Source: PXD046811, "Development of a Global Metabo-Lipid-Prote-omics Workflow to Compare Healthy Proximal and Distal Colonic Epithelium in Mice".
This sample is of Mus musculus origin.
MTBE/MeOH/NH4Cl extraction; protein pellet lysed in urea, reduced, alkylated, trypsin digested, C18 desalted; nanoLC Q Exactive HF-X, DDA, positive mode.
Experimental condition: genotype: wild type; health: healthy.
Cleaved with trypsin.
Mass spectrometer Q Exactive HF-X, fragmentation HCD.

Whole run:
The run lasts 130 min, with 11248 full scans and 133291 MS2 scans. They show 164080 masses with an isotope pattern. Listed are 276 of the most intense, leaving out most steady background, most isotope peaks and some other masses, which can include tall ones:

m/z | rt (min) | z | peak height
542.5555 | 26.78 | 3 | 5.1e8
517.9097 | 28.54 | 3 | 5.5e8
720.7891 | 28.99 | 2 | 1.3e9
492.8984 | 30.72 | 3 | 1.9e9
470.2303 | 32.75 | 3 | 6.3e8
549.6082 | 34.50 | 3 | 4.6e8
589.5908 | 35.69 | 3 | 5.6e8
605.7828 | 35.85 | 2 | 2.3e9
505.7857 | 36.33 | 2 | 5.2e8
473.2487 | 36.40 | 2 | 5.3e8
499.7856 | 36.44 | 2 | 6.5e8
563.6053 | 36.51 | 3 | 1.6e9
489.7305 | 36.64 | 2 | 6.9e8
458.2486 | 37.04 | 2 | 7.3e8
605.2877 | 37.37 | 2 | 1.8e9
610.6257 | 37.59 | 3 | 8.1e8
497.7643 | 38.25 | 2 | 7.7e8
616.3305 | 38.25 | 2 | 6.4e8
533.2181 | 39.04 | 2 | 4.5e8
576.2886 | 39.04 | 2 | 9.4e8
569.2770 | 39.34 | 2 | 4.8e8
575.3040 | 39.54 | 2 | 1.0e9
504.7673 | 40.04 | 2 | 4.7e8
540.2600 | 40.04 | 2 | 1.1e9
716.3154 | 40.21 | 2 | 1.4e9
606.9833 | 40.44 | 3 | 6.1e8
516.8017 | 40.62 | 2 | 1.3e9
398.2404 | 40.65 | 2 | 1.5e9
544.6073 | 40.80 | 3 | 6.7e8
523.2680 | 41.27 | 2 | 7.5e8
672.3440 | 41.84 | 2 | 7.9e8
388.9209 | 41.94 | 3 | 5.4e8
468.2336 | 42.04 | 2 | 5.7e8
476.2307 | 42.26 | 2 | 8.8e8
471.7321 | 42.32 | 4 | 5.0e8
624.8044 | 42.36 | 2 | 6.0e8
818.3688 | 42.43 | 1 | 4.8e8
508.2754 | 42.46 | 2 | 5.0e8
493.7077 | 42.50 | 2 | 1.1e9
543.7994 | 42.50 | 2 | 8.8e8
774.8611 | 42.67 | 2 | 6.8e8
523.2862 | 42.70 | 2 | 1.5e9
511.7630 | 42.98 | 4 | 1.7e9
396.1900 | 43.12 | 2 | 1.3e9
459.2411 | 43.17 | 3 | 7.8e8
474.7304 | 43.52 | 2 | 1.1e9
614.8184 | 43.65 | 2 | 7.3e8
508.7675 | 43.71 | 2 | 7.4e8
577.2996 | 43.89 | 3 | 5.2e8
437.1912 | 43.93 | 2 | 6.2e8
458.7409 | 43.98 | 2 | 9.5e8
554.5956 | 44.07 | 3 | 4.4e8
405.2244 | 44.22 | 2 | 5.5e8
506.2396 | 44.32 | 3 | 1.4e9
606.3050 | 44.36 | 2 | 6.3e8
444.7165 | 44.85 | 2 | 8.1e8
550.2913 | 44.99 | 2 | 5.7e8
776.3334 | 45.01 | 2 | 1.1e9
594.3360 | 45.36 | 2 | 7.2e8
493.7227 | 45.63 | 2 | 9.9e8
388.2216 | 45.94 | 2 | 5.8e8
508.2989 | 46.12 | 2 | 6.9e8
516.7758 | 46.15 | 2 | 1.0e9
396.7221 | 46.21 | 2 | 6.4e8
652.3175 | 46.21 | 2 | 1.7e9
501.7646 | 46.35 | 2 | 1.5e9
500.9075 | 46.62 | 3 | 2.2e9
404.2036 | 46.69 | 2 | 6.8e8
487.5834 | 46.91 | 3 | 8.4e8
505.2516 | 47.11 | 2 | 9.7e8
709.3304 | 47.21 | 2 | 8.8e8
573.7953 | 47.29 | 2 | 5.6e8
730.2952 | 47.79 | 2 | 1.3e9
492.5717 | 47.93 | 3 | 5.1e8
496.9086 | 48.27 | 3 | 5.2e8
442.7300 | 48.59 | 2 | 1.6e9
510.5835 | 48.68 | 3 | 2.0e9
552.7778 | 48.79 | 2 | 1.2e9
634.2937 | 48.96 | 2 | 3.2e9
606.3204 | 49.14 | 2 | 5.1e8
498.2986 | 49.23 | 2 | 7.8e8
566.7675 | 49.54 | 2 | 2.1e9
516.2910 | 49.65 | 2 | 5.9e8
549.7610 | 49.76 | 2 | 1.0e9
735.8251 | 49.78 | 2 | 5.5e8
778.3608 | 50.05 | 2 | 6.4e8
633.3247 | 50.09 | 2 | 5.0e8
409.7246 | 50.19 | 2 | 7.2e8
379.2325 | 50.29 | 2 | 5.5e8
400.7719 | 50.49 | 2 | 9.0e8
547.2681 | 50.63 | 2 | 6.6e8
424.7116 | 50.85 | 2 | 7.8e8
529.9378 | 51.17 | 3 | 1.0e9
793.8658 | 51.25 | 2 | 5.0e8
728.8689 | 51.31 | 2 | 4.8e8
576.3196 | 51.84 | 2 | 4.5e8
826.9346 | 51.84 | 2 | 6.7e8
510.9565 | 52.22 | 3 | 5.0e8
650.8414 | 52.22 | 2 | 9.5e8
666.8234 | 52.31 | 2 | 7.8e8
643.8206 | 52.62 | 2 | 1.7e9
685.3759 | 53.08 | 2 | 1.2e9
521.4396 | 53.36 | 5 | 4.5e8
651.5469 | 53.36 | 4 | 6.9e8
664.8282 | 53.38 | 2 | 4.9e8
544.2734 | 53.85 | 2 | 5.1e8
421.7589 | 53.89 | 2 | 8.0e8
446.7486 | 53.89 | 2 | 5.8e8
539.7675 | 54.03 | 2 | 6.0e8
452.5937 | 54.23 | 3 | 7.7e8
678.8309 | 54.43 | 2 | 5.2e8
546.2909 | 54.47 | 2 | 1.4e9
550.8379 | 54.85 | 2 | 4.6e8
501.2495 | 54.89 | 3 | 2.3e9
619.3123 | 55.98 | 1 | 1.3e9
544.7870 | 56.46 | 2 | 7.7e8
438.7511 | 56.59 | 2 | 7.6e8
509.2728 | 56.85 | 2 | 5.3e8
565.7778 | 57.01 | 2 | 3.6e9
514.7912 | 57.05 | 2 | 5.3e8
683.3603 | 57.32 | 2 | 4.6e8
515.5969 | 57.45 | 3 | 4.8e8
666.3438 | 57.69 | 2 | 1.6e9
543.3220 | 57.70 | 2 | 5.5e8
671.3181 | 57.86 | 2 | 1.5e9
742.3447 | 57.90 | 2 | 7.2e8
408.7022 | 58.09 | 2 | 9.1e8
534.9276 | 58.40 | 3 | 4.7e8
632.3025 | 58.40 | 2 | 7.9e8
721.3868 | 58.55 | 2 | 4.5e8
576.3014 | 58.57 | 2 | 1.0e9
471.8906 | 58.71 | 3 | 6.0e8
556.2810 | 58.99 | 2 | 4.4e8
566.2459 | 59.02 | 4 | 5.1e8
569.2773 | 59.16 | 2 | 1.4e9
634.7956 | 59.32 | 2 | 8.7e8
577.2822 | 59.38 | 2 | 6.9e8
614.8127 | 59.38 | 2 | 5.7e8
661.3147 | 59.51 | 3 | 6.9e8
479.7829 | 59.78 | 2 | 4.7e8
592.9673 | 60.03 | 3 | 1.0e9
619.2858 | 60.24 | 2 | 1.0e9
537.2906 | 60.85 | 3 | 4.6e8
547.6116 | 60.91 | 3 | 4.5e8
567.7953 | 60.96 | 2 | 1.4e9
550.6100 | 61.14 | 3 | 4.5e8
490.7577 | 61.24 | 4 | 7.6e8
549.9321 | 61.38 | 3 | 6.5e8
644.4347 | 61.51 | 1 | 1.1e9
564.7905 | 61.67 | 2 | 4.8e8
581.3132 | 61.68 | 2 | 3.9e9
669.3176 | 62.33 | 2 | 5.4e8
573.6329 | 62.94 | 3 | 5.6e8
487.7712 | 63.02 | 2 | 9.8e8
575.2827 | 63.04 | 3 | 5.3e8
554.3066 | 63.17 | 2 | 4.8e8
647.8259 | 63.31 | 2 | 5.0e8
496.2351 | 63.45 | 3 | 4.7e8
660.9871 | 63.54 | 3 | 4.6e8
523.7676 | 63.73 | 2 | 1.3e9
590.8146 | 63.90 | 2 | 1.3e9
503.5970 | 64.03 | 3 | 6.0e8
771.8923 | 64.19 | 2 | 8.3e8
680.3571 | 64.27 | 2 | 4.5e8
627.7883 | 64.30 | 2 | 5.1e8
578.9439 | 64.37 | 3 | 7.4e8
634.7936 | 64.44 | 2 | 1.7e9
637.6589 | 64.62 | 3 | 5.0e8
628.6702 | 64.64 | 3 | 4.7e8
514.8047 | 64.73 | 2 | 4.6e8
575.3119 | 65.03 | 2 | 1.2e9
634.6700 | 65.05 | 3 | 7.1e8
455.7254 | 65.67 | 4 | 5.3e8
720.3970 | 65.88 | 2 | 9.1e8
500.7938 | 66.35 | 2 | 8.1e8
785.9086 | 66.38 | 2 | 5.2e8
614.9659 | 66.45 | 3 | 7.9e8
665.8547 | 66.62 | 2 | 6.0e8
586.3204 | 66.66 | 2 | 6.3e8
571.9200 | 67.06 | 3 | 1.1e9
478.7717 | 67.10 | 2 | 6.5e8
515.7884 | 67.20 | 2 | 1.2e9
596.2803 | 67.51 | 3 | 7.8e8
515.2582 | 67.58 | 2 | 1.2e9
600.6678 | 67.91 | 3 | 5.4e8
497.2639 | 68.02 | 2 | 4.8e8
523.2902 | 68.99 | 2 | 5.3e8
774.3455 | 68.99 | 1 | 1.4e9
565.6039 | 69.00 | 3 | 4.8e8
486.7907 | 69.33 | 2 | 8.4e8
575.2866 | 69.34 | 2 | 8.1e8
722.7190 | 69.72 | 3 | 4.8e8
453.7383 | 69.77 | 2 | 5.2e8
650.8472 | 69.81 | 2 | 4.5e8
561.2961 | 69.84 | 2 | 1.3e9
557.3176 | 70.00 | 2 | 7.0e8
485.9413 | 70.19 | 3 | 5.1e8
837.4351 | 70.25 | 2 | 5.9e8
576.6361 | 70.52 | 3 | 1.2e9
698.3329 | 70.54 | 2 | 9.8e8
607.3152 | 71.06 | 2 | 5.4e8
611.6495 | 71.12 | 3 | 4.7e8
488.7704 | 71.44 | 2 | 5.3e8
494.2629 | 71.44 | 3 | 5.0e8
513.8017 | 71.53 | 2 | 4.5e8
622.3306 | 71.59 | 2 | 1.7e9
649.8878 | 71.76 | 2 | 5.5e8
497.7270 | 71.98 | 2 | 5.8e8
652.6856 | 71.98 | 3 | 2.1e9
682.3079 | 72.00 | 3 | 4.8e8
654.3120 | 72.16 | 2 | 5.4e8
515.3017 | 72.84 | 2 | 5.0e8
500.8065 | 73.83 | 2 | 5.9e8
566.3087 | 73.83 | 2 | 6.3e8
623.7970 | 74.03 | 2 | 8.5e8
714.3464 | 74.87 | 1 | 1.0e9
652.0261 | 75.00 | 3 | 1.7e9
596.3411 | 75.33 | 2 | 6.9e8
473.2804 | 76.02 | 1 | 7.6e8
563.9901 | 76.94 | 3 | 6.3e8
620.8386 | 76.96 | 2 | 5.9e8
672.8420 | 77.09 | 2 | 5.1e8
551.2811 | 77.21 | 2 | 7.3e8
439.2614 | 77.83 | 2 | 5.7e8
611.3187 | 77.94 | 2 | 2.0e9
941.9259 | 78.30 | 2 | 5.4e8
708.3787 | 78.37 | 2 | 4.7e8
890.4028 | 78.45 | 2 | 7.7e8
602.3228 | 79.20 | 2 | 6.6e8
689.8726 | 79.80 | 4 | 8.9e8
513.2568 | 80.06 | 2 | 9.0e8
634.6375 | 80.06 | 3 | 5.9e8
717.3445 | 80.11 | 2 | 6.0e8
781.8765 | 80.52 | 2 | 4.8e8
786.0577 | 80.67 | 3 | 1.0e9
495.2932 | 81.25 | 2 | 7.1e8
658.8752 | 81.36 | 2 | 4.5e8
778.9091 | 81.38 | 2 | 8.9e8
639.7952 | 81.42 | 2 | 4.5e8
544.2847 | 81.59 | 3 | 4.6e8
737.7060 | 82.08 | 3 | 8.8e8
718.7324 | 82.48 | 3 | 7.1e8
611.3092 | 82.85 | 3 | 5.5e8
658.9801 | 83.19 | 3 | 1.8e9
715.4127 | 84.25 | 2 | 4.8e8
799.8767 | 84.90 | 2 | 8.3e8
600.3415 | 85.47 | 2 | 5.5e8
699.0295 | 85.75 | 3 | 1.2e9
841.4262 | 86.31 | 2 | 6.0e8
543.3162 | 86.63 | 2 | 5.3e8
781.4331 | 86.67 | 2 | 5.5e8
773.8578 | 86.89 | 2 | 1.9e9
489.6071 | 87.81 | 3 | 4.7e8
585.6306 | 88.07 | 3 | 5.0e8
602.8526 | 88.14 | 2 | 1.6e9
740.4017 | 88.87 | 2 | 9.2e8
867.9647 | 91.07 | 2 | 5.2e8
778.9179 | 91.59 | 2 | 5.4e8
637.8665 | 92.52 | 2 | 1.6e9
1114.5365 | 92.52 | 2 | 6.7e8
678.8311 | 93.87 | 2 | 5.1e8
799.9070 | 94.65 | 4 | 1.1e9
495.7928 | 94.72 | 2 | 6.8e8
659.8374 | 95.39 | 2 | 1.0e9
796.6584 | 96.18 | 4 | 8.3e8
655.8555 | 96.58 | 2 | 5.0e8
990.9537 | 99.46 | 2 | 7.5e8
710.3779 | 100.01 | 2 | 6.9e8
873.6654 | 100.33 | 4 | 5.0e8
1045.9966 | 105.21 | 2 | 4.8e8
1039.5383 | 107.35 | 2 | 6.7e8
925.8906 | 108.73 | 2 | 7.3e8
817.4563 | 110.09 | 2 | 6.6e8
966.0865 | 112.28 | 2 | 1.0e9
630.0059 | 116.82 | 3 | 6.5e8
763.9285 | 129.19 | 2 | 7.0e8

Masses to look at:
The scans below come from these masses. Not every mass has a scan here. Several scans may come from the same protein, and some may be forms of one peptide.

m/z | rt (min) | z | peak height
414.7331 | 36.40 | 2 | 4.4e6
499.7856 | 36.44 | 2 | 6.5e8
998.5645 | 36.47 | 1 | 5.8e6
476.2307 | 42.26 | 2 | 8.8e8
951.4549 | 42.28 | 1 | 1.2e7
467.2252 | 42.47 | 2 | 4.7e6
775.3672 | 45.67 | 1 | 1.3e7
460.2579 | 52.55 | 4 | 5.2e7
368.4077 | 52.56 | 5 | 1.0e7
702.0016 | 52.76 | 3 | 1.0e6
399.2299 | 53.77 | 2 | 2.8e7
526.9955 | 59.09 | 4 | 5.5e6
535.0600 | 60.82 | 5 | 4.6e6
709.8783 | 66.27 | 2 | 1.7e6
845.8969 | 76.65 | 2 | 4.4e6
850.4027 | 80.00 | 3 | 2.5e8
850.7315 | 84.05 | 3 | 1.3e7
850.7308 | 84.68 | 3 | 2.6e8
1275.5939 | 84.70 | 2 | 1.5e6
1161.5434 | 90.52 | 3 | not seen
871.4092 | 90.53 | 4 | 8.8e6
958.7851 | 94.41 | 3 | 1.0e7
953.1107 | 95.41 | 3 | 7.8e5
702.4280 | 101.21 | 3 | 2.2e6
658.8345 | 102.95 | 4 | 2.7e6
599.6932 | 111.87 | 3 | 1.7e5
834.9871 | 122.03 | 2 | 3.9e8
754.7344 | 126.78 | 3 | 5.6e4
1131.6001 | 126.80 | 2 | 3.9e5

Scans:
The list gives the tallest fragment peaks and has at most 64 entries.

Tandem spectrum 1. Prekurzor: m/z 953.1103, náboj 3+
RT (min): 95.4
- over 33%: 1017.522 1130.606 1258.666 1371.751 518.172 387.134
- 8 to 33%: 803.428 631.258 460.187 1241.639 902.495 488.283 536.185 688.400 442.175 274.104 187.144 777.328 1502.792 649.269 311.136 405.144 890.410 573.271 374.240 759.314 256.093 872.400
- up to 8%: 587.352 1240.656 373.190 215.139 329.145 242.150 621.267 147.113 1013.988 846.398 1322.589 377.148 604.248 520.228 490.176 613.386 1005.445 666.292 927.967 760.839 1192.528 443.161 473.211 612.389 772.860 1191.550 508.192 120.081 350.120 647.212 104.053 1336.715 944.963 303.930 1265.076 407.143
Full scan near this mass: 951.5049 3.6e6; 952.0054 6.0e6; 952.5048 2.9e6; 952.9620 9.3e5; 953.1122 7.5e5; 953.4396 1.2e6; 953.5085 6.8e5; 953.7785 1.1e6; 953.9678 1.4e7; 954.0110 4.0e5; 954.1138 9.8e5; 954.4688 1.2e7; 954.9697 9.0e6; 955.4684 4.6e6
Ion assignments: y1 at 147.113 | y16^2 at 927.967 | y18^2 at 1013.988 | y21^2 at 1191.550 | y22^2 at 1265.076 | b2 at 215.139 | b5 at 573.271 | a2 at 187.144 | Imm-M at 104.053 | Imm-F at 120.081
Likeliest peptide: TLNFN[-17.0265]EEGDAEEAMVDNWRPAQPLK - doubtful
From: Carbonic anhydrase 2 (Ca2, P00920), if the peptide is right

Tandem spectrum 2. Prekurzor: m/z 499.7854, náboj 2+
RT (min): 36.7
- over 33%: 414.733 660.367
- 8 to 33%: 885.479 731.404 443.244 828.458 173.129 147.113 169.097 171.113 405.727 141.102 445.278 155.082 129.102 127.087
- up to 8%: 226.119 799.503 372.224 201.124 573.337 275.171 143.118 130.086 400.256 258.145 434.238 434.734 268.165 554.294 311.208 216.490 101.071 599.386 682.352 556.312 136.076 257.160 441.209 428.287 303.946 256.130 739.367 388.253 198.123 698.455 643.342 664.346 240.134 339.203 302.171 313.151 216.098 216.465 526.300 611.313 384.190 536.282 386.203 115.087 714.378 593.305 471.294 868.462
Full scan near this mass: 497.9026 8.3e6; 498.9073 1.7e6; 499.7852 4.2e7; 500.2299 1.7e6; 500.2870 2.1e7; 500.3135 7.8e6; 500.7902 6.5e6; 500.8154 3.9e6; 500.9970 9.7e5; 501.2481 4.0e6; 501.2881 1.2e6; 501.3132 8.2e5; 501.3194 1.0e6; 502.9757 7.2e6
Ion assignments: y1 at 147.113 | y2 at 275.171 | y3 at 388.253 | y4 at 445.278 | y5 at 573.337 | y6 at 660.367 | y7 at 731.404 | y8 at 828.458 | y8^2 at 414.733 | y9 at 885.479 | y9^2 at 443.244 | b2 at 171.113 | b3 at 268.165 | b4 at 339.203 | b6 at 554.294 | b7 at 611.313 | y1-H2O at 129.102 | y1-NH3 at 130.086 | y2-H2O at 257.160 | y2-NH3 at 258.145 | y5-NH3 at 556.312 | y6-NH3 at 643.342 | y7-NH3 at 714.378 | y8-H2O^2 at 405.727 | y9-H2O^2 at 434.238 | y9-NH3^2 at 434.734 | b6-H2O at 536.282 | b7-H2O at 593.305 | a2 at 143.118 | a4 at 311.208 | a6 at 526.300 | int(GP-CO) at 127.087 | int(PA-CO) at 141.102 | int(GP) at 155.082 | int(PA) at 169.097 | int(SQ) at 216.098 | int(GPA) at 226.119 | int(PAS) at 256.130 | int(GPAS) at 313.151 | int(PASQ) at 384.190 | int(SQGL) at 386.203 | int(PASQG) at 441.209 | Imm-Q at 101.071
Likeliest peptide: IGPASQGLQK - confident
From: Carbonic anhydrase 2 (Ca2, P00920)
Probable co-eluting peptide: TVTVKVPQK, 2+, precursor 500.31. Ions: b2 at 201.124 | b3 at 302.171 | y3 at 372.224 | y4 at 471.294 | y5 at 599.386 | y6 at 698.455 | y7 at 799.503

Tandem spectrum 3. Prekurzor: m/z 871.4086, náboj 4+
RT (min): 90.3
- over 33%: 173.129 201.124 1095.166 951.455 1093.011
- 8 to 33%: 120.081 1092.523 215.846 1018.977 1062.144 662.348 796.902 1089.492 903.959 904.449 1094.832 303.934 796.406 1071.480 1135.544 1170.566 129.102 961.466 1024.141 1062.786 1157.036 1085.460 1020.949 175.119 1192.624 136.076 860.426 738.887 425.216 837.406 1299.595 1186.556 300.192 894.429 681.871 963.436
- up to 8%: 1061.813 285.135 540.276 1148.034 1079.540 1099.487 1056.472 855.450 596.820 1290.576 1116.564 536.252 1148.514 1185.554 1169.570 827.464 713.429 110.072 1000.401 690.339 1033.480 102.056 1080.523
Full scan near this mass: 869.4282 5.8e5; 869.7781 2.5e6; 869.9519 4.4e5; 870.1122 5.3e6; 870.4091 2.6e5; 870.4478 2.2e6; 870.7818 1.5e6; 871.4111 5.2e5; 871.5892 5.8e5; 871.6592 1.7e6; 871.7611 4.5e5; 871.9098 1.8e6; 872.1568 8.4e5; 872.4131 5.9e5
Ion assignments: y1 at 175.119 | y3 at 425.216 | y7 at 837.406 | y8 at 894.429 | y9 at 951.455 | y10 at 1079.540 | y10^2 at 540.276 | y11 at 1192.624 | y11^2 at 596.820 | y13^2 at 681.871 | y14^2 at 738.887 | y15^2 at 796.406 | y16^2 at 860.426 | y17^2 at 903.959 | y18^2 at 961.466 | y19^2 at 1018.977 | y20^2 at 1092.523 | y21^2 at 1157.036 | y29^3 at 1061.813 | y30^3 at 1094.832 | b2 at 201.124 | b3 at 300.192 | b10 at 1071.480 | b10^2 at 536.252 | b11 at 1170.566 | b12 at 1299.595 | y21-H2O^2 at 1148.034 | y21-NH3^2 at 1148.514 | a2 at 173.129 | Imm-E at 102.056 | Imm-H at 110.072 | Imm-F at 120.081 | Imm-Y at 136.076 | y15^2 iso1 at 796.902 | y29^3 iso1 at 1062.144 | y30^3 iso1 at 1095.166
Likeliest peptide: SIVNN[+0.9840]GHSFNVEFDDSQDNAVLKGGPLSDSYR - leaning; or SIVN[+0.9840]NGHSFNVEFDDSQDNAVLKGGPLSDSYR - doubtful; or SIVNNGHSFN[+0.9840]VEFDDSQDNAVLKGGPLSDSYR - doubtful
Same sequence; the site is what is uncertain.
From: Carbonic anhydrase 2 (Ca2, P00920)

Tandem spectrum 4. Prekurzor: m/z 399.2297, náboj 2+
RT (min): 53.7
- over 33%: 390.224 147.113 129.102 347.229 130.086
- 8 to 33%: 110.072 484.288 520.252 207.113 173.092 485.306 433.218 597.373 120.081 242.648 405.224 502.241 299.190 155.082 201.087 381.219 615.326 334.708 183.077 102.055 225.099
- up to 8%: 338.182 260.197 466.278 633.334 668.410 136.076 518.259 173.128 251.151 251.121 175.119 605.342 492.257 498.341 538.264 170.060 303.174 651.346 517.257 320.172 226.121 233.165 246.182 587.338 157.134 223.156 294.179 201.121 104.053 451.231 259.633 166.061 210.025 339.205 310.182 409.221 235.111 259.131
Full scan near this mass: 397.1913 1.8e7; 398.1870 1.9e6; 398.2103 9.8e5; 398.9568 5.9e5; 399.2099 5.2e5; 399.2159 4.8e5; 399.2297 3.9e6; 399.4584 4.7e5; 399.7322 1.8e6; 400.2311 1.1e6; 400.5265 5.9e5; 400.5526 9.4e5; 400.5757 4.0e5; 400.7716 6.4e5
Ion assignments: y1 at 147.113 | y2 at 260.197 | y3 at 347.229 | y4 at 484.288 | y4^2 at 242.648 | y5 at 597.373 | y5^2 at 299.190 | y6 at 668.410 | y6^2 at 334.708 | b2 at 201.087 | b4 at 451.231 | b4^2 at 226.121 | b5 at 538.264 | b6 at 651.346 | y1-H2O at 129.102 | y1-NH3 at 130.086 | y4-H2O at 466.278 | b2-H2O at 183.077 | b4-H2O at 433.218 | b5-H2O at 520.252 | b6-H2O at 633.334 | a1 at 102.055 | a2 at 173.092 | precursor-H2O^2 at 390.224 | int(LH-CO) at 223.156 | int(HS) at 225.099 | int(LH) at 251.151 | int(LHS-H2O) at 320.172 | int(LHS) at 338.182 | int(ALHS) at 409.221 | Imm-H at 110.072
Likeliest peptide: EALHSIK - confident
From: Carbonic anhydrase 2 (Ca2, P00920)

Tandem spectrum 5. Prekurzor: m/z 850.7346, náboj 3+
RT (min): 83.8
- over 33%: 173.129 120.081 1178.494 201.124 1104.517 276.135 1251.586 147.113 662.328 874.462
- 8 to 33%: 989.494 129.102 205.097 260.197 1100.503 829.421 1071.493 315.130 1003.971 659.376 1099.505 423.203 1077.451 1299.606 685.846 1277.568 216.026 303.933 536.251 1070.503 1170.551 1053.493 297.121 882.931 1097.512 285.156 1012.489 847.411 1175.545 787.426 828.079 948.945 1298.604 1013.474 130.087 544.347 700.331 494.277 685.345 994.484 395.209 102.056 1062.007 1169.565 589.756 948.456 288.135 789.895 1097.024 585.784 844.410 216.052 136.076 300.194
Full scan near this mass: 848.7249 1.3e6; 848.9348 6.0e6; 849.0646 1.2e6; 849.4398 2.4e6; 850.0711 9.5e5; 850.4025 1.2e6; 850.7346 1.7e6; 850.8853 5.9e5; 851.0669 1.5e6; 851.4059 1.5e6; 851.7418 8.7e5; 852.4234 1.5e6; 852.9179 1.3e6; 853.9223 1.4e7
Ion assignments: y1 at 147.113 | y2 at 260.197 | y5 at 544.347 | y6 at 659.376 | y7 at 787.426 | y8 at 874.462 | y9 at 989.494 | y10 at 1104.517 | y11 at 1251.586 | y21^2 at 1175.545 | b2 at 201.124 | b3 at 300.194 | b10 at 1071.493 | b10^2 at 536.251 | b11 at 1170.551 | b11^2 at 585.784 | b12 at 1299.606 | y1-H2O at 129.102 | y1-NH3 at 130.087 | b10-H2O at 1053.493 | a2 at 173.129 | int(NAV) at 285.156 | Imm-E at 102.056 | Imm-F at 120.081
Likeliest peptide: SIVNN[+0.9840]GHSFNVEFDDSQDNAVLK - leaning; or SIVN[+0.9840]NGHSFNVEFDDSQDNAVLK - doubtful; or SIVNNGHSFN[+0.9840]VEFDDSQDNAVLK - doubtful
Same sequence; the site is what is uncertain.
From: Carbonic anhydrase 2 (Ca2, P00920)

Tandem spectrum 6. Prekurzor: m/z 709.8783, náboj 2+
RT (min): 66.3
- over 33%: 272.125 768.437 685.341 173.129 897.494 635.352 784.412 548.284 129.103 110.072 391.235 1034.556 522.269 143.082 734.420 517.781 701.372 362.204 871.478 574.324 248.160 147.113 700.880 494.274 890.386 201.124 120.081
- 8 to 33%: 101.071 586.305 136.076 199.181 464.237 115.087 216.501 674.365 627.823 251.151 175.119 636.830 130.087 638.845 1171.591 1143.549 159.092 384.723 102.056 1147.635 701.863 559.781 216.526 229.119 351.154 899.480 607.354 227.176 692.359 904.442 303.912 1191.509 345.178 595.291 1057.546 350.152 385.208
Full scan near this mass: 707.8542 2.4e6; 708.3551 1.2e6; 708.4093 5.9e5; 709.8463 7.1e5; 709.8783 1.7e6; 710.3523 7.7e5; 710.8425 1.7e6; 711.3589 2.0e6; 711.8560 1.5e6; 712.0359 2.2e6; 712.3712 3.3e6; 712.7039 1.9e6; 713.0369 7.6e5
Ion assignments: y1 at 147.113 | y2 at 248.160 | y3 at 362.204 | y4 at 548.284 | y5 at 685.341 | y6 at 784.412 | y7 at 897.494 | y8 at 1034.556 | y8^2 at 517.781 | y9 at 1147.635 | y9^2 at 574.324 | y10^2 at 638.845 | y11^2 at 674.365 | b2 at 143.082 | b3 at 272.125 | b4 at 385.208 | b5 at 522.269 | b6 at 635.352 | b7 at 734.420 | b8 at 871.478 | b10 at 1171.591 | b10^2 at 586.305 | b11^2 at 636.830 | y1-H2O at 129.103 | y1-NH3 at 130.087 | y3-NH3 at 345.178 | b11-H2O^2 at 627.823 | a2 at 115.087 | a5 at 494.274 | a6 at 607.354 | precursor-H2O^2 at 700.880 | precursor-NH3^2 at 701.372 | int(LH) at 251.151 | Imm-E at 102.056 | Imm-H at 110.072 | Imm-W at 159.092
Likeliest peptide: AAELHLVHWNTK - confident
From: Carbonic anhydrase 2 (Ca2, P00920)

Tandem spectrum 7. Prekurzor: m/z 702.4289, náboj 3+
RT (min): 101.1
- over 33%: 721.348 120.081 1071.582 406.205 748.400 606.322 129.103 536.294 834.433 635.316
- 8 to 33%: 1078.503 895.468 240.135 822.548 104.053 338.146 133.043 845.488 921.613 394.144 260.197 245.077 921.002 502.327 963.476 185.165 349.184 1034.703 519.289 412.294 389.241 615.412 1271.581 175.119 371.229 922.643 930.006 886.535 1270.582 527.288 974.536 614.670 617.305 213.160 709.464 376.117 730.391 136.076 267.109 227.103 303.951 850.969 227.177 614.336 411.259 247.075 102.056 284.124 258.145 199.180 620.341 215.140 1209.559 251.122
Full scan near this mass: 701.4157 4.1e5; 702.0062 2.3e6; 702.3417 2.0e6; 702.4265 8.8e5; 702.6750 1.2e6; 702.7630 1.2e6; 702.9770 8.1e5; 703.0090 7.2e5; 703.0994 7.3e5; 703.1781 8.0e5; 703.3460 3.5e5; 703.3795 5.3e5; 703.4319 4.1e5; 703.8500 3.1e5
Ion assignments: y1 at 175.119 | y8 at 845.488 | y9 at 974.536 | y10 at 1071.582 | y10^2 at 536.294 | b4 at 412.294 | b7 at 709.464 | b8 at 822.548 | b9 at 921.613 | b10 at 1034.703 | y10-H2O^2 at 527.288 | Imm-E at 102.056
Likeliest peptide: KLGIPVTIVLPEGTSVQVVR - fairly confident
From: Serine dehydratase-like (Sdsl, Q8R238)
Probable co-eluting peptide: EHAPSIIFMDEIDSIGSSR, 3+, precursor 702.01. Ions: b2 at 267.109 | b3 at 338.146 | y3 at 349.184 | y4 at 406.205 | y5 at 519.289 | y6 at 606.322 | b6 at 635.316 | y7 at 721.348 | b7 at 748.400 | y8 at 834.433 | b8 at 895.468 | y9 at 963.476 | y10 at 1078.503 | b11 at 1270.582

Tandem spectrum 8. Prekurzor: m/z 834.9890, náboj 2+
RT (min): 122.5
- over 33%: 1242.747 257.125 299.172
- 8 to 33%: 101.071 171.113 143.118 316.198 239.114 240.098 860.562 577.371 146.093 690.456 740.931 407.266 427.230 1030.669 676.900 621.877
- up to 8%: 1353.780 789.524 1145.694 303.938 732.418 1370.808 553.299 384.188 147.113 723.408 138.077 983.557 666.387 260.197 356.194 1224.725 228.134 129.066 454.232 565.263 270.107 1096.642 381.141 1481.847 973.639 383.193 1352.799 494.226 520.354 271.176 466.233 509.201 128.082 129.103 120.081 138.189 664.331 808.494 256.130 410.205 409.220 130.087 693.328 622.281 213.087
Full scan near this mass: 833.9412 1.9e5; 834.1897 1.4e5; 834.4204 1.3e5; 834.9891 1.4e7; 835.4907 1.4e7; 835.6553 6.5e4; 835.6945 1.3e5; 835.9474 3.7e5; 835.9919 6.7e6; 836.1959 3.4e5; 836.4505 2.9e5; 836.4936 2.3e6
Ion assignments: y1 at 147.113 | y2 at 260.197 | y3 at 407.266 | y4 at 520.354 | y5 at 577.371 | y6 at 690.456 | y7 at 789.524 | y8 at 860.562 | y9 at 973.639 | y10 at 1030.669 | y11 at 1145.694 | y12 at 1242.747 | y12^2 at 621.877 | y13 at 1370.808 | b2 at 171.113 | b3 at 299.172 | b4 at 427.230 | y1-H2O at 129.103 | y1-NH3 at 130.087 | y13-H2O at 1352.799 | y13-NH3 at 1353.780 | y13-H2O^2 at 676.900 | y14-NH3 at 1481.847 | y14-H2O^2 at 740.931 | b4-H2O at 409.220 | b4-NH3 at 410.205 | b6-NH3 at 622.281 | a2 at 143.118 | a3 at 271.176 | int(PD) at 213.087 | int(VQ) at 228.134 | int(QQ) at 257.125 | int(PDG) at 270.107 | int(VQQ) at 356.194 | int(PDGL) at 383.193 | int(PDGLA) at 454.232 | int(PDGLAV) at 553.299 | Imm-Q at 101.071 | Imm-F at 120.081
Likeliest peptide: AVQQPDGLAVLGIFLK - confident
From: Carbonic anhydrase 2 (Ca2, P00920)

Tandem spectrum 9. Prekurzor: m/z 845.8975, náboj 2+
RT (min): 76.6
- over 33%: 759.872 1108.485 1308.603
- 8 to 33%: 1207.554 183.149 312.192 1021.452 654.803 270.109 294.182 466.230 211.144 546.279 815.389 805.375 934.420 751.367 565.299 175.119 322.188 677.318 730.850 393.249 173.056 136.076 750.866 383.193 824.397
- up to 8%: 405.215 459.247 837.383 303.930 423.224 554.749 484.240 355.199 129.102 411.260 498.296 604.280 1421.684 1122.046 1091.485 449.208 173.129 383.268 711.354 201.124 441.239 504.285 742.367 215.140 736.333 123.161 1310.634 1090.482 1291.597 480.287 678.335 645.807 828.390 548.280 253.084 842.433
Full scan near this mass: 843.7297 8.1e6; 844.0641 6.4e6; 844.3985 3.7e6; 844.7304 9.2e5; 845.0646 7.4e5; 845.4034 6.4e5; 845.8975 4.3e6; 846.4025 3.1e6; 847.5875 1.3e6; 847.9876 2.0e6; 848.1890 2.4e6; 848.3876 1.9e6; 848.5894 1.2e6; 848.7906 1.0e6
Ion assignments: y1 at 175.119 | y2 at 322.188 | y3 at 459.247 | y4 at 546.279 | y5 at 677.318 | y6 at 805.375 | y7 at 934.420 | y8 at 1021.452 | y9 at 1108.485 | y9^2 at 554.749 | y10 at 1207.554 | y10^2 at 604.280 | y11 at 1308.603 | y11^2 at 654.803 | y12 at 1421.684 | y13^2 at 759.872 | b1 at 173.056 | b2 at 270.109 | b3 at 383.193 | b4 at 484.240 | y3-H2O at 441.239 | y9-H2O at 1090.482 | y13-H2O^2 at 750.866 | b4-H2O at 466.230 | b5-H2O at 565.299 | a3 at 355.199 | precursor-NH3^2 at 837.383 | int(TV-CO) at 173.129 | int(PI-CO) at 183.149 | int(TV) at 201.124 | int(PI) at 211.144 | int(IT) at 215.140 | int(PIT-H2O) at 294.182 | int(PIT) at 312.192 | int(PITV) at 411.260 | int(PITVS) at 498.296 | y13-H2O^2 iso1 at 751.367 | y9-H2O iso1 at 1091.485
Likeliest peptide: [+43.0058]-EPITVSSEQMSHFR - fairly confident
From: Carbonic anhydrase 2 (Ca2, P00920)

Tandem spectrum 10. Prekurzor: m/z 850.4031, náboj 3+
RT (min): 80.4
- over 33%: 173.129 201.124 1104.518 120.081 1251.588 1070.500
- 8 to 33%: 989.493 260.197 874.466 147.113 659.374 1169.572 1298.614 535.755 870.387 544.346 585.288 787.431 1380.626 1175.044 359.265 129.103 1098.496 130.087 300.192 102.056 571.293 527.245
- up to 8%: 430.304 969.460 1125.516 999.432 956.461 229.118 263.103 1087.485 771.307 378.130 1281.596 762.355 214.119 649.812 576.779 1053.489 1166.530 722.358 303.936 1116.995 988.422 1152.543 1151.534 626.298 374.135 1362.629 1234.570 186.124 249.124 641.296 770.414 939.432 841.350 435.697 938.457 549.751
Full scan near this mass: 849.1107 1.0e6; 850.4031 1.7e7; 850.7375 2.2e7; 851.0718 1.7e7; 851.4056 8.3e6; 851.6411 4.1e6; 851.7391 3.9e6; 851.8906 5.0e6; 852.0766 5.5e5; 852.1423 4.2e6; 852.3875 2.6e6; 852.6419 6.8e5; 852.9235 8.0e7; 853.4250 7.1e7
Ion assignments: y1 at 147.113 | y2 at 260.197 | y3 at 359.265 | y4 at 430.304 | y5 at 544.346 | y6 at 659.374 | y7 at 787.431 | y8 at 874.466 | y9 at 989.493 | y10 at 1104.518 | y11 at 1251.588 | y11^2 at 626.298 | y12 at 1380.626 | y20^2 at 1125.516 | y21^2 at 1175.044 | b2 at 201.124 | b3 at 300.192 | b7 at 722.358 | b9 at 956.461 | b10 at 1070.500 | b10^2 at 535.755 | b11 at 1169.572 | b12 at 1298.614 | b12^2 at 649.812 | y1-H2O at 129.103 | y1-NH3 at 130.087 | y10-NH3 at 1087.485 | y11-NH3 at 1234.570 | y12-H2O at 1362.629 | y20-NH3^2 at 1116.995 | y21-NH3^2 at 1166.530 | b9-H2O at 938.457 | b9-NH3 at 939.432 | b10-NH3^2 at 527.245 | b11-NH3 at 1152.543 | b11-NH3^2 at 576.779 | b12-NH3 at 1281.596 | b12-NH3^2 at 641.296 | a2 at 173.129 | int(VN-CO) at 186.124 | int(VN) at 214.119 | int(VE) at 229.118 | int(FD) at 263.103 | int(FDD) at 378.130 | Imm-E at 102.056 | Imm-F at 120.081
Likeliest peptide: SIVNNGHSFNVEFDDSQDNAVLK - confident
From: Carbonic anhydrase 2 (Ca2, P00920)

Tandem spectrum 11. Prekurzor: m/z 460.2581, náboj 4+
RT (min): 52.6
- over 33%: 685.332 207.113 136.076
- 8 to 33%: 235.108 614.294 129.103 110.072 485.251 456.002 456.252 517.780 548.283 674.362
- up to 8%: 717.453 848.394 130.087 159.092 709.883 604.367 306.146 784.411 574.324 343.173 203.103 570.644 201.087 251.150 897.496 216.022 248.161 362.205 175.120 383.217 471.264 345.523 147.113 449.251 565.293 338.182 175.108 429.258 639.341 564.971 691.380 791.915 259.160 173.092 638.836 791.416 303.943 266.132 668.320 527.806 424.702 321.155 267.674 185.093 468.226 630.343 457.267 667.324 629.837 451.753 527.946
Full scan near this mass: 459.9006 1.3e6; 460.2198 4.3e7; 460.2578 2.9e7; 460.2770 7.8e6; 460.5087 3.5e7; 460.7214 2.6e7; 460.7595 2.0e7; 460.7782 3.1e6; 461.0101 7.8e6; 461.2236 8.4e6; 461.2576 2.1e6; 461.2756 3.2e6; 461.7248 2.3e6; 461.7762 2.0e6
Relative to scan 6, this peptide measures about 419.26 Da heavier. Shared peaks include scan 6's y2, y3, y4, y6, y7, y8^2, y9^2 and y11^2. Moved by the same mass: scan 6's b3 to 691.380 (b6 here).
Ion assignments: y1 at 147.113 | y2 at 248.161 | y3 at 362.205 | y4 at 548.283 | y5^2 at 343.173 | y6 at 784.411 | y7 at 897.496 | y7^2 at 449.251 | y8^2 at 517.780 | y8^3 at 345.523 | y9^2 at 574.324 | y9^3 at 383.217 | y11^2 at 674.362 | y12^2 at 709.883 | y13^2 at 791.416 | y13^3 at 527.946 | y14^3 at 570.644 | b2^2 at 129.103 | b6 at 691.380 | b8^2 at 471.264 | b9^2 at 527.806 | y1-NH3 at 130.087 | y3-NH3^2 at 173.092 | y4-NH3^2 at 266.132 | y5-NH3 at 668.320 | y10-H2O^2 at 629.837 | precursor-NH3^4 at 456.002 | int(AE) at 201.087 | int(YA-CO) at 207.113 | int(YA) at 235.108 | int(LH) at 251.150 | int(YAA) at 306.146 | Imm-H at 110.072 | Imm-Y at 136.076 | Imm-W at 159.092 | precursor-NH3^4 iso1 at 456.252 | y10-H2O^2 iso1 at 630.343 | y13^2 iso1 at 791.915
Likeliest peptide: KKYAAELHLVHWNTK - confident
From: Carbonic anhydrase 2 (Ca2, P00920)

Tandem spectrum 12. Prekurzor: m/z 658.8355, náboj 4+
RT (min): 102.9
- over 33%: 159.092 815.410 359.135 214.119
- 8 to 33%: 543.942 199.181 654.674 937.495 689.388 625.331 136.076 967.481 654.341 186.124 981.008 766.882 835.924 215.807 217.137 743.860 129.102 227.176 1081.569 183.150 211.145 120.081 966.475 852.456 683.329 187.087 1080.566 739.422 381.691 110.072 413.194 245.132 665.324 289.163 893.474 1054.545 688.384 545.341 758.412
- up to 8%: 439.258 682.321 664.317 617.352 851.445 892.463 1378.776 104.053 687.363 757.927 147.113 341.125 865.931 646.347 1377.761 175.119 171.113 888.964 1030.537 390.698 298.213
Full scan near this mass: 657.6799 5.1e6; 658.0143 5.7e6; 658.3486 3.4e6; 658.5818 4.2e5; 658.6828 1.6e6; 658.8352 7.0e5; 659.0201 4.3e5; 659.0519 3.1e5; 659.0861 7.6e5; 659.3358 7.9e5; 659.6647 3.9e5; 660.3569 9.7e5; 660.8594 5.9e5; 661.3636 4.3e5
Ion assignments: y1 at 175.119 | y5 at 545.341 | y7 at 739.422 | y9 at 1054.545 | y12 at 1377.761 | y12^2 at 689.388 | y15^2 at 888.964 | y16^2 at 937.495 | y16^3 at 625.331 | y17^2 at 981.008 | y17^3 at 654.341 | y18^2 at 1030.537 | y18^3 at 687.363 | b3 at 359.135 | y8-NH3 at 851.445 | b3-H2O at 341.125 | Imm-H at 110.072 | Imm-F at 120.081 | Imm-W at 159.092 | y17^3 iso1 at 654.674 | y8-NH3 iso1 at 852.456 | y12 iso1 at 1378.776
Likeliest peptide: DGWVNVSPFDHPLIWEGHASLVR at M+1 - confident
From: Serine dehydratase-like (Sdsl, Q8R238)

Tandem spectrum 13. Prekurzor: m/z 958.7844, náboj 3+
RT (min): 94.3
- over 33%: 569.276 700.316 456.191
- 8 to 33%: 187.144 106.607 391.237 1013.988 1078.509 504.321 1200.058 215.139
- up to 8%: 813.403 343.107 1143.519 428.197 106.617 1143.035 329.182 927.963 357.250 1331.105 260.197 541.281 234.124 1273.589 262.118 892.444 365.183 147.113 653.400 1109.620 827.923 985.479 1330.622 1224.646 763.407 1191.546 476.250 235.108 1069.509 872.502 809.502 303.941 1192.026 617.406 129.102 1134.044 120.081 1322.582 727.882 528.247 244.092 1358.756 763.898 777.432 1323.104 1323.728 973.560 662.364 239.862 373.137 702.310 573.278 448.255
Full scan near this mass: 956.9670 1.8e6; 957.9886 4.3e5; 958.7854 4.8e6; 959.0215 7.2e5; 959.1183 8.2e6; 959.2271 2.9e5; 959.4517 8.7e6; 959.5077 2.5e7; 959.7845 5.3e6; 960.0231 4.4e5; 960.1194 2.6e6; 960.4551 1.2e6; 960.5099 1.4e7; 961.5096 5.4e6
Ion assignments: y1 at 147.113 | y2 at 260.197 | y3 at 357.250 | y6 at 653.400 | y7 at 809.502 | y9 at 1109.620 | y10 at 1224.646 | y11 at 1323.728 | y11^2 at 662.364 | y12^2 at 727.882 | y13^2 at 763.407 | y14^2 at 827.923 | y15^2 at 892.444 | y16^2 at 927.963 | y17^2 at 985.479 | y18^2 at 1013.988 | y19^2 at 1078.509 | y20^2 at 1143.035 | y21^2 at 1200.058 | y22^2 at 1273.589 | y23^2 at 1330.622 | b2 at 215.139 | b3 at 329.182 | b4 at 476.250 | y1-H2O at 129.102 | y19-H2O^2 at 1069.509 | y21-NH3^2 at 1191.546 | b6-NH3 at 702.310 | a2 at 187.144 | a4 at 448.255 | int(GDA) at 244.092 | int(NEE) at 373.137 | Imm-F at 120.081
Likeliest peptide: TLNFNEEGDAEEAMVDNWRPAQPLK - confident
From: Carbonic anhydrase 2 (Ca2, P00920)

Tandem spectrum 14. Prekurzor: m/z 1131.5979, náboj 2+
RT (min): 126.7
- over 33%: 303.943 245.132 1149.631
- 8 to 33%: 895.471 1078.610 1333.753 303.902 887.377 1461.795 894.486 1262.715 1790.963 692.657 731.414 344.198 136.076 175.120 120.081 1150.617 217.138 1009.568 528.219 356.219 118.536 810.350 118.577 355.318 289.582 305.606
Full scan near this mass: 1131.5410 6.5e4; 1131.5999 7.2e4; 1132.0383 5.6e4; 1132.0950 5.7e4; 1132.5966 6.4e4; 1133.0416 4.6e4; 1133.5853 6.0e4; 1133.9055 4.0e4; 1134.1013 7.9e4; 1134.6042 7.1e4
Ion assignments: y1 at 175.120 | y6 at 731.414 | y7 at 894.486 | y9 at 1078.610 | y10 at 1149.631 | y11 at 1262.715 | y12 at 1333.753 | y14 at 1461.795 | y17^2 at 895.471 | b2 at 245.132 | b3 at 344.198 | a2 at 217.138 | int(PAC[+57.0215]GAA) at 528.219 | Imm-Y at 136.076
Likeliest peptide: MLVEPAC[+57.0215]GAALAAIYSGILWR - confident
From: Serine dehydratase-like (Sdsl, Q8R238)

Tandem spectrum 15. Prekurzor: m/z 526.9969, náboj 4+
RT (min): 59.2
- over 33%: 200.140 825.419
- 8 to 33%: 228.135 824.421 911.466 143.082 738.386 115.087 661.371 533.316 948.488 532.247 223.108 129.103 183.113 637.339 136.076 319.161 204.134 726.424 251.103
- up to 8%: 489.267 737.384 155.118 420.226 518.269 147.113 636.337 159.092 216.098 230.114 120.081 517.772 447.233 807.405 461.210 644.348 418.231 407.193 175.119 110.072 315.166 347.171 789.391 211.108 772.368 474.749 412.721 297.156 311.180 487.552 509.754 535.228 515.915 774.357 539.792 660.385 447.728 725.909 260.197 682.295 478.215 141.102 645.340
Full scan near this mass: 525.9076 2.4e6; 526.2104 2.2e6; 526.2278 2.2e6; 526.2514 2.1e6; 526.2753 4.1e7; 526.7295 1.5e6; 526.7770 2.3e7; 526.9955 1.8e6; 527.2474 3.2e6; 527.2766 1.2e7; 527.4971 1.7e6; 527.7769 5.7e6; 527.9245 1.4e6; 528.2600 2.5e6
Ion assignments: y1 at 175.119 | y3 at 347.171 | y4 at 461.210 | y5 at 532.247 | y6 at 645.340 | b11^2 at 682.295 | b12^3 at 487.552 | Imm-H at 110.072 | Imm-F at 120.081 | Imm-W at 159.092
Likeliest peptide: HN[+0.9840]GPENWHKDFPIANGDR - tentative; or HNGPEN[+0.9840]WHKDFPIANGDR - doubtful
Same sequence; the site is what is uncertain.
From: Carbonic anhydrase 2 (Ca2, P00920), if the peptide is right

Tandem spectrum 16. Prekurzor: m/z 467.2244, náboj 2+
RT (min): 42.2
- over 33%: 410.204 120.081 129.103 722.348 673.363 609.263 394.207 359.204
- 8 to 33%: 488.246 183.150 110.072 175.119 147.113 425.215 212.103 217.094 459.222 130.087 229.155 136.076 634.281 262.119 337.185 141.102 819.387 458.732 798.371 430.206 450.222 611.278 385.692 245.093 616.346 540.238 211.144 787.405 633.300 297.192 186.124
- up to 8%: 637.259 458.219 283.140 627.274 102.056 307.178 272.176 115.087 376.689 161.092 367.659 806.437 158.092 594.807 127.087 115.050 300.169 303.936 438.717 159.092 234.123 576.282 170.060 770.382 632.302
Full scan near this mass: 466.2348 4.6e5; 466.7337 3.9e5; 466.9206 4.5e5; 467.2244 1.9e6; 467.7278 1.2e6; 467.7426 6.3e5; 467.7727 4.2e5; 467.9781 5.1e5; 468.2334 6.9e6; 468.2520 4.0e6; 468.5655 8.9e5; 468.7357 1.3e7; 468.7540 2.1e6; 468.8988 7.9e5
Ion assignments: y1 at 175.119 | y3 at 425.215 | y4 at 540.238 | y5 at 609.263 | y6 at 722.348 | y7^2 at 410.204 | y8^2 at 438.717 | b2 at 115.050 | b3 at 212.103 | b5 at 394.207 | y1-NH3 at 158.092 | y8-NH3^2 at 430.206 | b4-H2O at 307.178 | precursor-H2O^2 at 458.219 | int(GPLS[-18.0106]) at 337.185 | Imm-Y at 136.076
Likeliest peptide: GGPLS[-18.0106]DSYR - leaning; or GGPLSD[-18.0106]SYR - doubtful
Same sequence; the site is what is uncertain.
From: Carbonic anhydrase 2 (Ca2, P00920)

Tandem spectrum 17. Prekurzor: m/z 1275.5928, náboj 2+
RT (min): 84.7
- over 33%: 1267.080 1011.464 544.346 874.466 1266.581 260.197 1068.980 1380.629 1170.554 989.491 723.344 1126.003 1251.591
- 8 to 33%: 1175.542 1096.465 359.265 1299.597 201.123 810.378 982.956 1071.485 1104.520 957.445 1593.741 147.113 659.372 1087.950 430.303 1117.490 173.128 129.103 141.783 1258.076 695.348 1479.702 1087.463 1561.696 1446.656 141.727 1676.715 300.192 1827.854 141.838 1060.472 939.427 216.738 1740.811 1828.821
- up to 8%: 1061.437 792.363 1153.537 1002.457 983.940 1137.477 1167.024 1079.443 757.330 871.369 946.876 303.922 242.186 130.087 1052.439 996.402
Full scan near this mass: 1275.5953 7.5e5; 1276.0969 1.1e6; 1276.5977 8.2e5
Relative to scan 10, the neutral mass is about 0.98 Da heavier. Shared peaks include that scan's y4, y5, y6, y8, y9, y10, y11 and y12. Moved by the same mass: scan 10's b7 to 723.344, b9 to 957.445, b10 to 1071.485, b11 to 1170.554, b12 to 1299.597.
Ion assignments: y1 at 147.113 | y2 at 260.197 | y3 at 359.265 | y4 at 430.303 | y5 at 544.346 | y6 at 659.372 | y8 at 874.466 | y9 at 989.491 | y10 at 1104.520 | y11 at 1251.591 | y12 at 1380.629 | y13 at 1479.702 | y14 at 1593.741 | y15 at 1740.811 | y16 at 1827.854 | y17^2 at 982.956 | y18^2 at 1011.464 | y19^2 at 1068.980 | y20^2 at 1126.003 | y21^2 at 1175.542 | b2 at 201.123 | b3 at 300.192 | b7 at 723.344 | b8 at 810.378 | b9 at 957.445 | b10 at 1071.485 | b11 at 1170.554 | b12 at 1299.597 | b13 at 1446.656 | b14 at 1561.696 | b15 at 1676.715 | b20^2 at 1096.465 | y1-H2O at 129.103 | y1-NH3 at 130.087 | y2-H2O at 242.186 | y18-H2O^2 at 1002.457 | y19-NH3^2 at 1060.472 | y20-NH3^2 at 1117.490 | y21-NH3^2 at 1167.024 | b8-H2O at 792.363 | b9-H2O at 939.427 | b11-NH3 at 1153.537 | b19-NH3^2 at 1052.439 | b20-H2O^2 at 1087.463 | b20-NH3^2 at 1087.950 | b21-NH3^2 at 1137.477 | a2 at 173.128 | a7 at 695.348 | precursor-H2O^2 at 1266.581 | precursor-NH3^2 at 1267.080
Likeliest peptide: SIVNN[+0.9840]GHSFNVEFDDSQDNAVLK - fairly confident
From: Carbonic anhydrase 2 (Ca2, P00920)

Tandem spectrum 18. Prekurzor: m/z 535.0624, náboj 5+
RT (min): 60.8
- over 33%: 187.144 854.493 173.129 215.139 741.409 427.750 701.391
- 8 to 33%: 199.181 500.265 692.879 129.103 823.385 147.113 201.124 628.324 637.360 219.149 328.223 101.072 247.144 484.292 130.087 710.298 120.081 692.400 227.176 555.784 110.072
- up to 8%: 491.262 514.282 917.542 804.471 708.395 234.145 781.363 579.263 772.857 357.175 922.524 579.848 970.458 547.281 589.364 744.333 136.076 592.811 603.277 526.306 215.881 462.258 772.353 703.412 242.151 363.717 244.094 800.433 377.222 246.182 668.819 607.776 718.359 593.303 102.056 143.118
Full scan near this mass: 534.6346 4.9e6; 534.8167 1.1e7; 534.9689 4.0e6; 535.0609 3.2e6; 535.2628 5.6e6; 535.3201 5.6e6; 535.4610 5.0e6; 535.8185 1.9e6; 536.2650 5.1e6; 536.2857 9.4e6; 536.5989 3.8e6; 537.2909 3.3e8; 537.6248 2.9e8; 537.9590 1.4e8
Ion assignments: y1 at 147.113 | y5 at 589.364 | y6^2 at 363.717 | y9^2 at 500.265 | y11^2 at 592.811 | b2 at 227.176 | b12^2 at 744.333 | b13^2 at 772.857 | y1-H2O at 129.103 | y1-NH3 at 130.087 | y9-H2O^2 at 491.262 | y10-NH3^2 at 555.784 | b4-H2O at 484.292 | a2 at 199.181 | Imm-Q at 101.072 | Imm-E at 102.056 | Imm-H at 110.072 | Imm-F at 120.081
Likeliest peptide: LIQFHFHW[+31.9898]GSSDGQGSEHTVNKK - doubtful
From: Carbonic anhydrase 2 (Ca2, P00920), if the peptide is right

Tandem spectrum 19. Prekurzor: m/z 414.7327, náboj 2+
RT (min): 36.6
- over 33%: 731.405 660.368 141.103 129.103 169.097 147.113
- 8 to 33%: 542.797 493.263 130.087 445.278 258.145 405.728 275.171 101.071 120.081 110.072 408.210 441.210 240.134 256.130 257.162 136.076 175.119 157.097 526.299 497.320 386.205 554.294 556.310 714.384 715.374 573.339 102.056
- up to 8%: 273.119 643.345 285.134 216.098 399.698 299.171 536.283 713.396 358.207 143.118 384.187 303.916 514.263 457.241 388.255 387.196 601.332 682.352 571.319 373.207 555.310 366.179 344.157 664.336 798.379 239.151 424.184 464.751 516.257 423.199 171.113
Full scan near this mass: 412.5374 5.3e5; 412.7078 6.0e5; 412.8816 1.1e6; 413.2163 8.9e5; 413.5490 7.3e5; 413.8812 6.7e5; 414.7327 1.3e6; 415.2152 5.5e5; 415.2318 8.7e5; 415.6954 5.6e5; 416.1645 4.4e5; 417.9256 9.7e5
Compared with scan 2, the neutral mass is about 170.11 Da lighter. Recurring here: scan 2's y1, y2, y3, y4, y5, y6 and y7. Shifted by that mass: that scan's b4 to 169.097 (b2 here), b6 to 384.187 (b4 here), b7 to 441.210 (b5 here).
Ion assignments: y1 at 147.113 | y2 at 275.171 | y3 at 388.255 | y4 at 445.278 | y5 at 573.339 | y6 at 660.368 | y7 at 731.405 | b2 at 169.097 | b3 at 256.130 | b4 at 384.187 | b5 at 441.210 | b6 at 554.294 | b7 at 682.352 | y1-H2O at 129.103 | y1-NH3 at 130.087 | y2-H2O at 257.162 | y2-NH3 at 258.145 | y5-NH3 at 556.310 | y6-NH3 at 643.345 | y7-H2O at 713.396 | y7-NH3 at 714.384 | b4-H2O at 366.179 | b5-H2O at 423.199 | b5-NH3 at 424.184 | b6-H2O at 536.283 | b7-H2O at 664.336 | a2 at 141.103 | a6 at 526.299 | precursor-H2O^2 at 405.728 | int(GL-CO) at 143.118 | int(GL) at 171.113 | int(SQ) at 216.098 | int(SQG) at 273.119 | int(QGL) at 299.171 | int(ASQG) at 344.157 | int(SQGL) at 386.205 | Imm-Q at 101.071
Likeliest peptide: PASQGLQK - confident
From: Carbonic anhydrase 2 (Ca2, P00920)

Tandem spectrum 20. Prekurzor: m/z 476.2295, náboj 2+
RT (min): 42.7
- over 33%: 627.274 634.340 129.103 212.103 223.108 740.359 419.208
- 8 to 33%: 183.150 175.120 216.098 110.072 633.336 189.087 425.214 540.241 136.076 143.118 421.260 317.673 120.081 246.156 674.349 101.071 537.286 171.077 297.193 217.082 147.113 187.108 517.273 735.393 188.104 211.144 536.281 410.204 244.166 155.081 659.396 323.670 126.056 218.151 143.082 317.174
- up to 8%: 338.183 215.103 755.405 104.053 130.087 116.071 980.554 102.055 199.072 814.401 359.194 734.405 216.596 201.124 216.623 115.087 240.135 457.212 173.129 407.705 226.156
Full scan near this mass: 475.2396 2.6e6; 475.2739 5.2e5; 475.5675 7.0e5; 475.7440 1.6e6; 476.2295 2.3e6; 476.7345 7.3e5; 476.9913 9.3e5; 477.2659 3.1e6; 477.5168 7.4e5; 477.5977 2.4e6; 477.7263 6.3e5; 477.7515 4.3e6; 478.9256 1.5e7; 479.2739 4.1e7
Ion assignments: y1 at 175.120 | y2 at 338.183 | y3 at 425.214 | y4 at 540.241 | y5 at 627.274 | y6 at 740.359 | y7^2 at 419.208 | b3 at 212.103 | y7-H2O^2 at 410.204 | Imm-Y at 136.076
Likeliest peptide: GGPLSDSYR - confident
From: Carbonic anhydrase 2 (Ca2, P00920)

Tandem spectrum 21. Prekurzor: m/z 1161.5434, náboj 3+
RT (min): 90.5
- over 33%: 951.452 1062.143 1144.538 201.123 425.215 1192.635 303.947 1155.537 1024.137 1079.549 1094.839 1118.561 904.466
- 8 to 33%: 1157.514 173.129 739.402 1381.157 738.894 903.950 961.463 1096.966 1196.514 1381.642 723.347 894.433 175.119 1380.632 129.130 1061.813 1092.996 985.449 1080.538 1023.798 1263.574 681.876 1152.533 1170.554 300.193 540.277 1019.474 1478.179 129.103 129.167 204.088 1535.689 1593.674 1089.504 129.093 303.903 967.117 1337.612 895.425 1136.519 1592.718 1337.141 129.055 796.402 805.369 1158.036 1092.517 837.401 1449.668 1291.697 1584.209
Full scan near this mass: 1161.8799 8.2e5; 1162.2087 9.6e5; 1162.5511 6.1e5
Against scan 17, the neutral mass is about 932.44 Da heavier. The peaks in common include scan 17's b2, b3, b7 and b11. Moved by the same mass: scan 17's y1 to 1079.549 (y10 here), y2 to 1192.635 (y11 here), y3 to 1291.697 (y12 here).
Ion assignments: y1 at 175.119 | y3 at 425.215 | y7 at 837.401 | y8 at 894.433 | y9 at 951.452 | y10 at 1079.549 | y10^2 at 540.277 | y11 at 1192.635 | y12 at 1291.697 | y13^2 at 681.876 | y14^2 at 738.894 | y15^2 at 796.402 | y17^2 at 903.950 | y18^2 at 961.463 | y20^2 at 1092.517 | y23^2 at 1263.574 | y24^2 at 1337.141 | y25^2 at 1380.632 | y29^3 at 1061.813 | y30^3 at 1094.839 | b2 at 201.123 | b3 at 300.193 | b7 at 723.347 | b11 at 1170.554 | y17-NH3^2 at 895.425 | b11-H2O at 1152.533 | a2 at 173.129 | precursor-H2O^3 at 1155.537 | y14^2 iso1 at 739.402 | y29^3 iso1 at 1062.143
Likeliest peptide: SIVNN[+0.9840]GHSFNVEFDDSQDNAVLKGGPLSDSYR - tentative; or SIVN[+0.9840]NGHSFNVEFDDSQDNAVLKGGPLSDSYR - doubtful
Same sequence; the site is what is uncertain.
From: Carbonic anhydrase 2 (Ca2, P00920), if the peptide is right

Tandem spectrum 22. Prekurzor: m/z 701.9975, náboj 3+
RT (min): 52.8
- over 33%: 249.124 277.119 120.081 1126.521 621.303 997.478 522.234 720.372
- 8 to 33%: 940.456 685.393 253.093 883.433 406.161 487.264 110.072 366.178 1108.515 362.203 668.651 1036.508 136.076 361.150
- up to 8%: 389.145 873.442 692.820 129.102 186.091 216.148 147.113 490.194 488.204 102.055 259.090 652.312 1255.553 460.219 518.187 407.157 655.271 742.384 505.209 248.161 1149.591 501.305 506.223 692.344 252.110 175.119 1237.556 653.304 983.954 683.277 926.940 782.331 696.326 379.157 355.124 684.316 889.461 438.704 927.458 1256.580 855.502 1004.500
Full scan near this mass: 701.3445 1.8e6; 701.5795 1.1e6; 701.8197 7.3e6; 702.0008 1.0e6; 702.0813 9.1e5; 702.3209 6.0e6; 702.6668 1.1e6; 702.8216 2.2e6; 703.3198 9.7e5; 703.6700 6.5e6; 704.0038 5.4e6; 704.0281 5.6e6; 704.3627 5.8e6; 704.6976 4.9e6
Ion assignments: y1 at 175.119 | y7 at 742.384 | y8 at 889.461 | y16^2 at 926.940 | y17^2 at 983.954 | b2 at 252.110 | precursor-NH3^3 at 696.326 | Imm-E at 102.055 | Imm-H at 110.072 | Imm-F at 120.081
Likeliest peptide: HNGPENWHKDFPIANGDR - fairly confident
From: Carbonic anhydrase 2 (Ca2, P00920)
Probable co-eluting peptide: FEEGGYVVC[+57.0215]NTK, 2+, precursor 701.82. Ions: y1 at 147.113 | y2 at 248.161 | b2 at 277.119 | y3 at 362.203 | b3 at 406.161 | y4 at 522.234 | y5 at 621.303 | y6 at 720.372 | b7 at 782.331 | y7 at 883.433 | y8 at 940.456 | y9 at 997.478 | y10 at 1126.521

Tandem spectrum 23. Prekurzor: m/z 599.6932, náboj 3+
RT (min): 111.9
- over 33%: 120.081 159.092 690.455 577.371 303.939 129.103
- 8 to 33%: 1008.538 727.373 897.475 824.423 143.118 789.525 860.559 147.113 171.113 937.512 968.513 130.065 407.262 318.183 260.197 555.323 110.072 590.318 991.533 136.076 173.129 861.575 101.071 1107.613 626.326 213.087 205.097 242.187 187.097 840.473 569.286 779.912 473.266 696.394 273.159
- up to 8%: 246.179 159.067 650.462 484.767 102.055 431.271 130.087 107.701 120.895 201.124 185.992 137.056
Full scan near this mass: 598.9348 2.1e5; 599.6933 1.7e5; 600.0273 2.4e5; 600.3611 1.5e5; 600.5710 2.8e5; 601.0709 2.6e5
Compared with scan 8, the neutral mass is about 128.09 Da heavier. The peaks in common include that scan's y1, y2, y3, y5, y6, y7 and y8. Moved by the same mass: that scan's b4 to 555.323 (b5 here).
Ion assignments: y1 at 147.113 | y2 at 260.197 | y3 at 407.262 | y5 at 577.371 | y6 at 690.455 | y7 at 789.525 | y8 at 860.559 | b5 at 555.323 | b8 at 824.423 | b9 at 937.512 | b10 at 1008.538 | b11 at 1107.613 | y1-H2O at 129.103 | y1-NH3 at 130.087 | y2-H2O at 242.187 | b6-NH3^2 at 318.183 | b10-NH3 at 991.533 | int(AV-CO) at 143.118 | int(AV) at 171.113 | int(PD) at 213.087 | Imm-Q at 101.071 | Imm-F at 120.081
Likeliest peptide: KAVQQPDGLAVLGIFLK - confident
From: Carbonic anhydrase 2 (Ca2, P00920)

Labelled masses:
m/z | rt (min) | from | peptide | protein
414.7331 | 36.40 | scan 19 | PASQGLQK | Ca2
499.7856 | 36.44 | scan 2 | IGPASQGLQK | Ca2
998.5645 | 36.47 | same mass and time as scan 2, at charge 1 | IGPASQGLQK | Ca2
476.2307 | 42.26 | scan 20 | GGPLSDSYR | Ca2
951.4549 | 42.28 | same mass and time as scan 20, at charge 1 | GGPLSDSYR | Ca2
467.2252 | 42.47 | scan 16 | GGPLS[-18.0106]DSYR (site uncertain) | Ca2
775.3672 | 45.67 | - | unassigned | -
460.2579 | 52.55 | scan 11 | KKYAAELHLVHWNTK | Ca2
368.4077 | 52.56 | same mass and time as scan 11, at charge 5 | KKYAAELHLVHWNTK | Ca2
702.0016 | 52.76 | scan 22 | HNGPENWHKDFPIANGDR | Ca2
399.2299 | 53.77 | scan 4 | EALHSIK | Ca2
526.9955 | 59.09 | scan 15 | HN[+0.9840]GPENWHKDFPIANGDR (only a guess) | Ca2, if the peptide is right
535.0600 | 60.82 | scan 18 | LIQFHFHW[+31.9898]GSSDGQGSEHTVNKK (only a guess) | Ca2, if the peptide is right
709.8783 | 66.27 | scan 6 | AAELHLVHWNTK | Ca2
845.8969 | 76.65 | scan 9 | [+43.0058]-EPITVSSEQMSHFR | Ca2
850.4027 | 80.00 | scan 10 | SIVNNGHSFNVEFDDSQDNAVLK | Ca2
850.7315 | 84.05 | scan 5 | SIVNN[+0.9840]GHSFNVEFDDSQDNAVLK (site uncertain) | Ca2
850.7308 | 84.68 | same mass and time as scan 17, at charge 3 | SIVNN[+0.9840]GHSFNVEFDDSQDNAVLK | Ca2
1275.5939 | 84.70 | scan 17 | SIVNN[+0.9840]GHSFNVEFDDSQDNAVLK | Ca2
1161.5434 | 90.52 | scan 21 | SIVNN[+0.9840]GHSFNVEFDDSQDNAVLKGGPLSDSYR (uncertain) | Ca2, if the peptide is right
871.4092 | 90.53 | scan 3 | SIVNN[+0.9840]GHSFNVEFDDSQDNAVLKGGPLSDSYR (site uncertain) | Ca2
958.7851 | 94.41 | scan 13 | TLNFNEEGDAEEAMVDNWRPAQPLK | Ca2
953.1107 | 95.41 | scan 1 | TLNFN[-17.0265]EEGDAEEAMVDNWRPAQPLK (only a guess) | Ca2, if the peptide is right
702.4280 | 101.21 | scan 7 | KLGIPVTIVLPEGTSVQVVR | Sdsl
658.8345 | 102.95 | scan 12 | DGWVNVSPFDHPLIWEGHASLVR at M+1 | Sdsl
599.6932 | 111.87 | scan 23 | KAVQQPDGLAVLGIFLK | Ca2
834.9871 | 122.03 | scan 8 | AVQQPDGLAVLGIFLK | Ca2
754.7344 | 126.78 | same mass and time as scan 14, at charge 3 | MLVEPAC[+57.0215]GAALAAIYSGILWR | Sdsl
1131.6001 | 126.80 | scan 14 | MLVEPAC[+57.0215]GAALAAIYSGILWR | Sdsl

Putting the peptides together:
- Scans 2, 3, 4, 5, 6, 8, 9, 10, 11, 13, 16, 17, 19, 20, 22 and 23: 13 peptides of Carbonic anhydrase 2 (Ca2, P00920). These scans cover residues 10-27, 58-89, 112-126, 132-158, 161-167 and 213-251 of its 260 residues. Scans 1, 15, 18 and 21 may belong here too.
- Scans 7, 12 and 14: 3 peptides of Serine dehydratase-like (Sdsl, Q8R238). These scans cover residues 85-104, 134-156 and 270-290 of its 329 residues.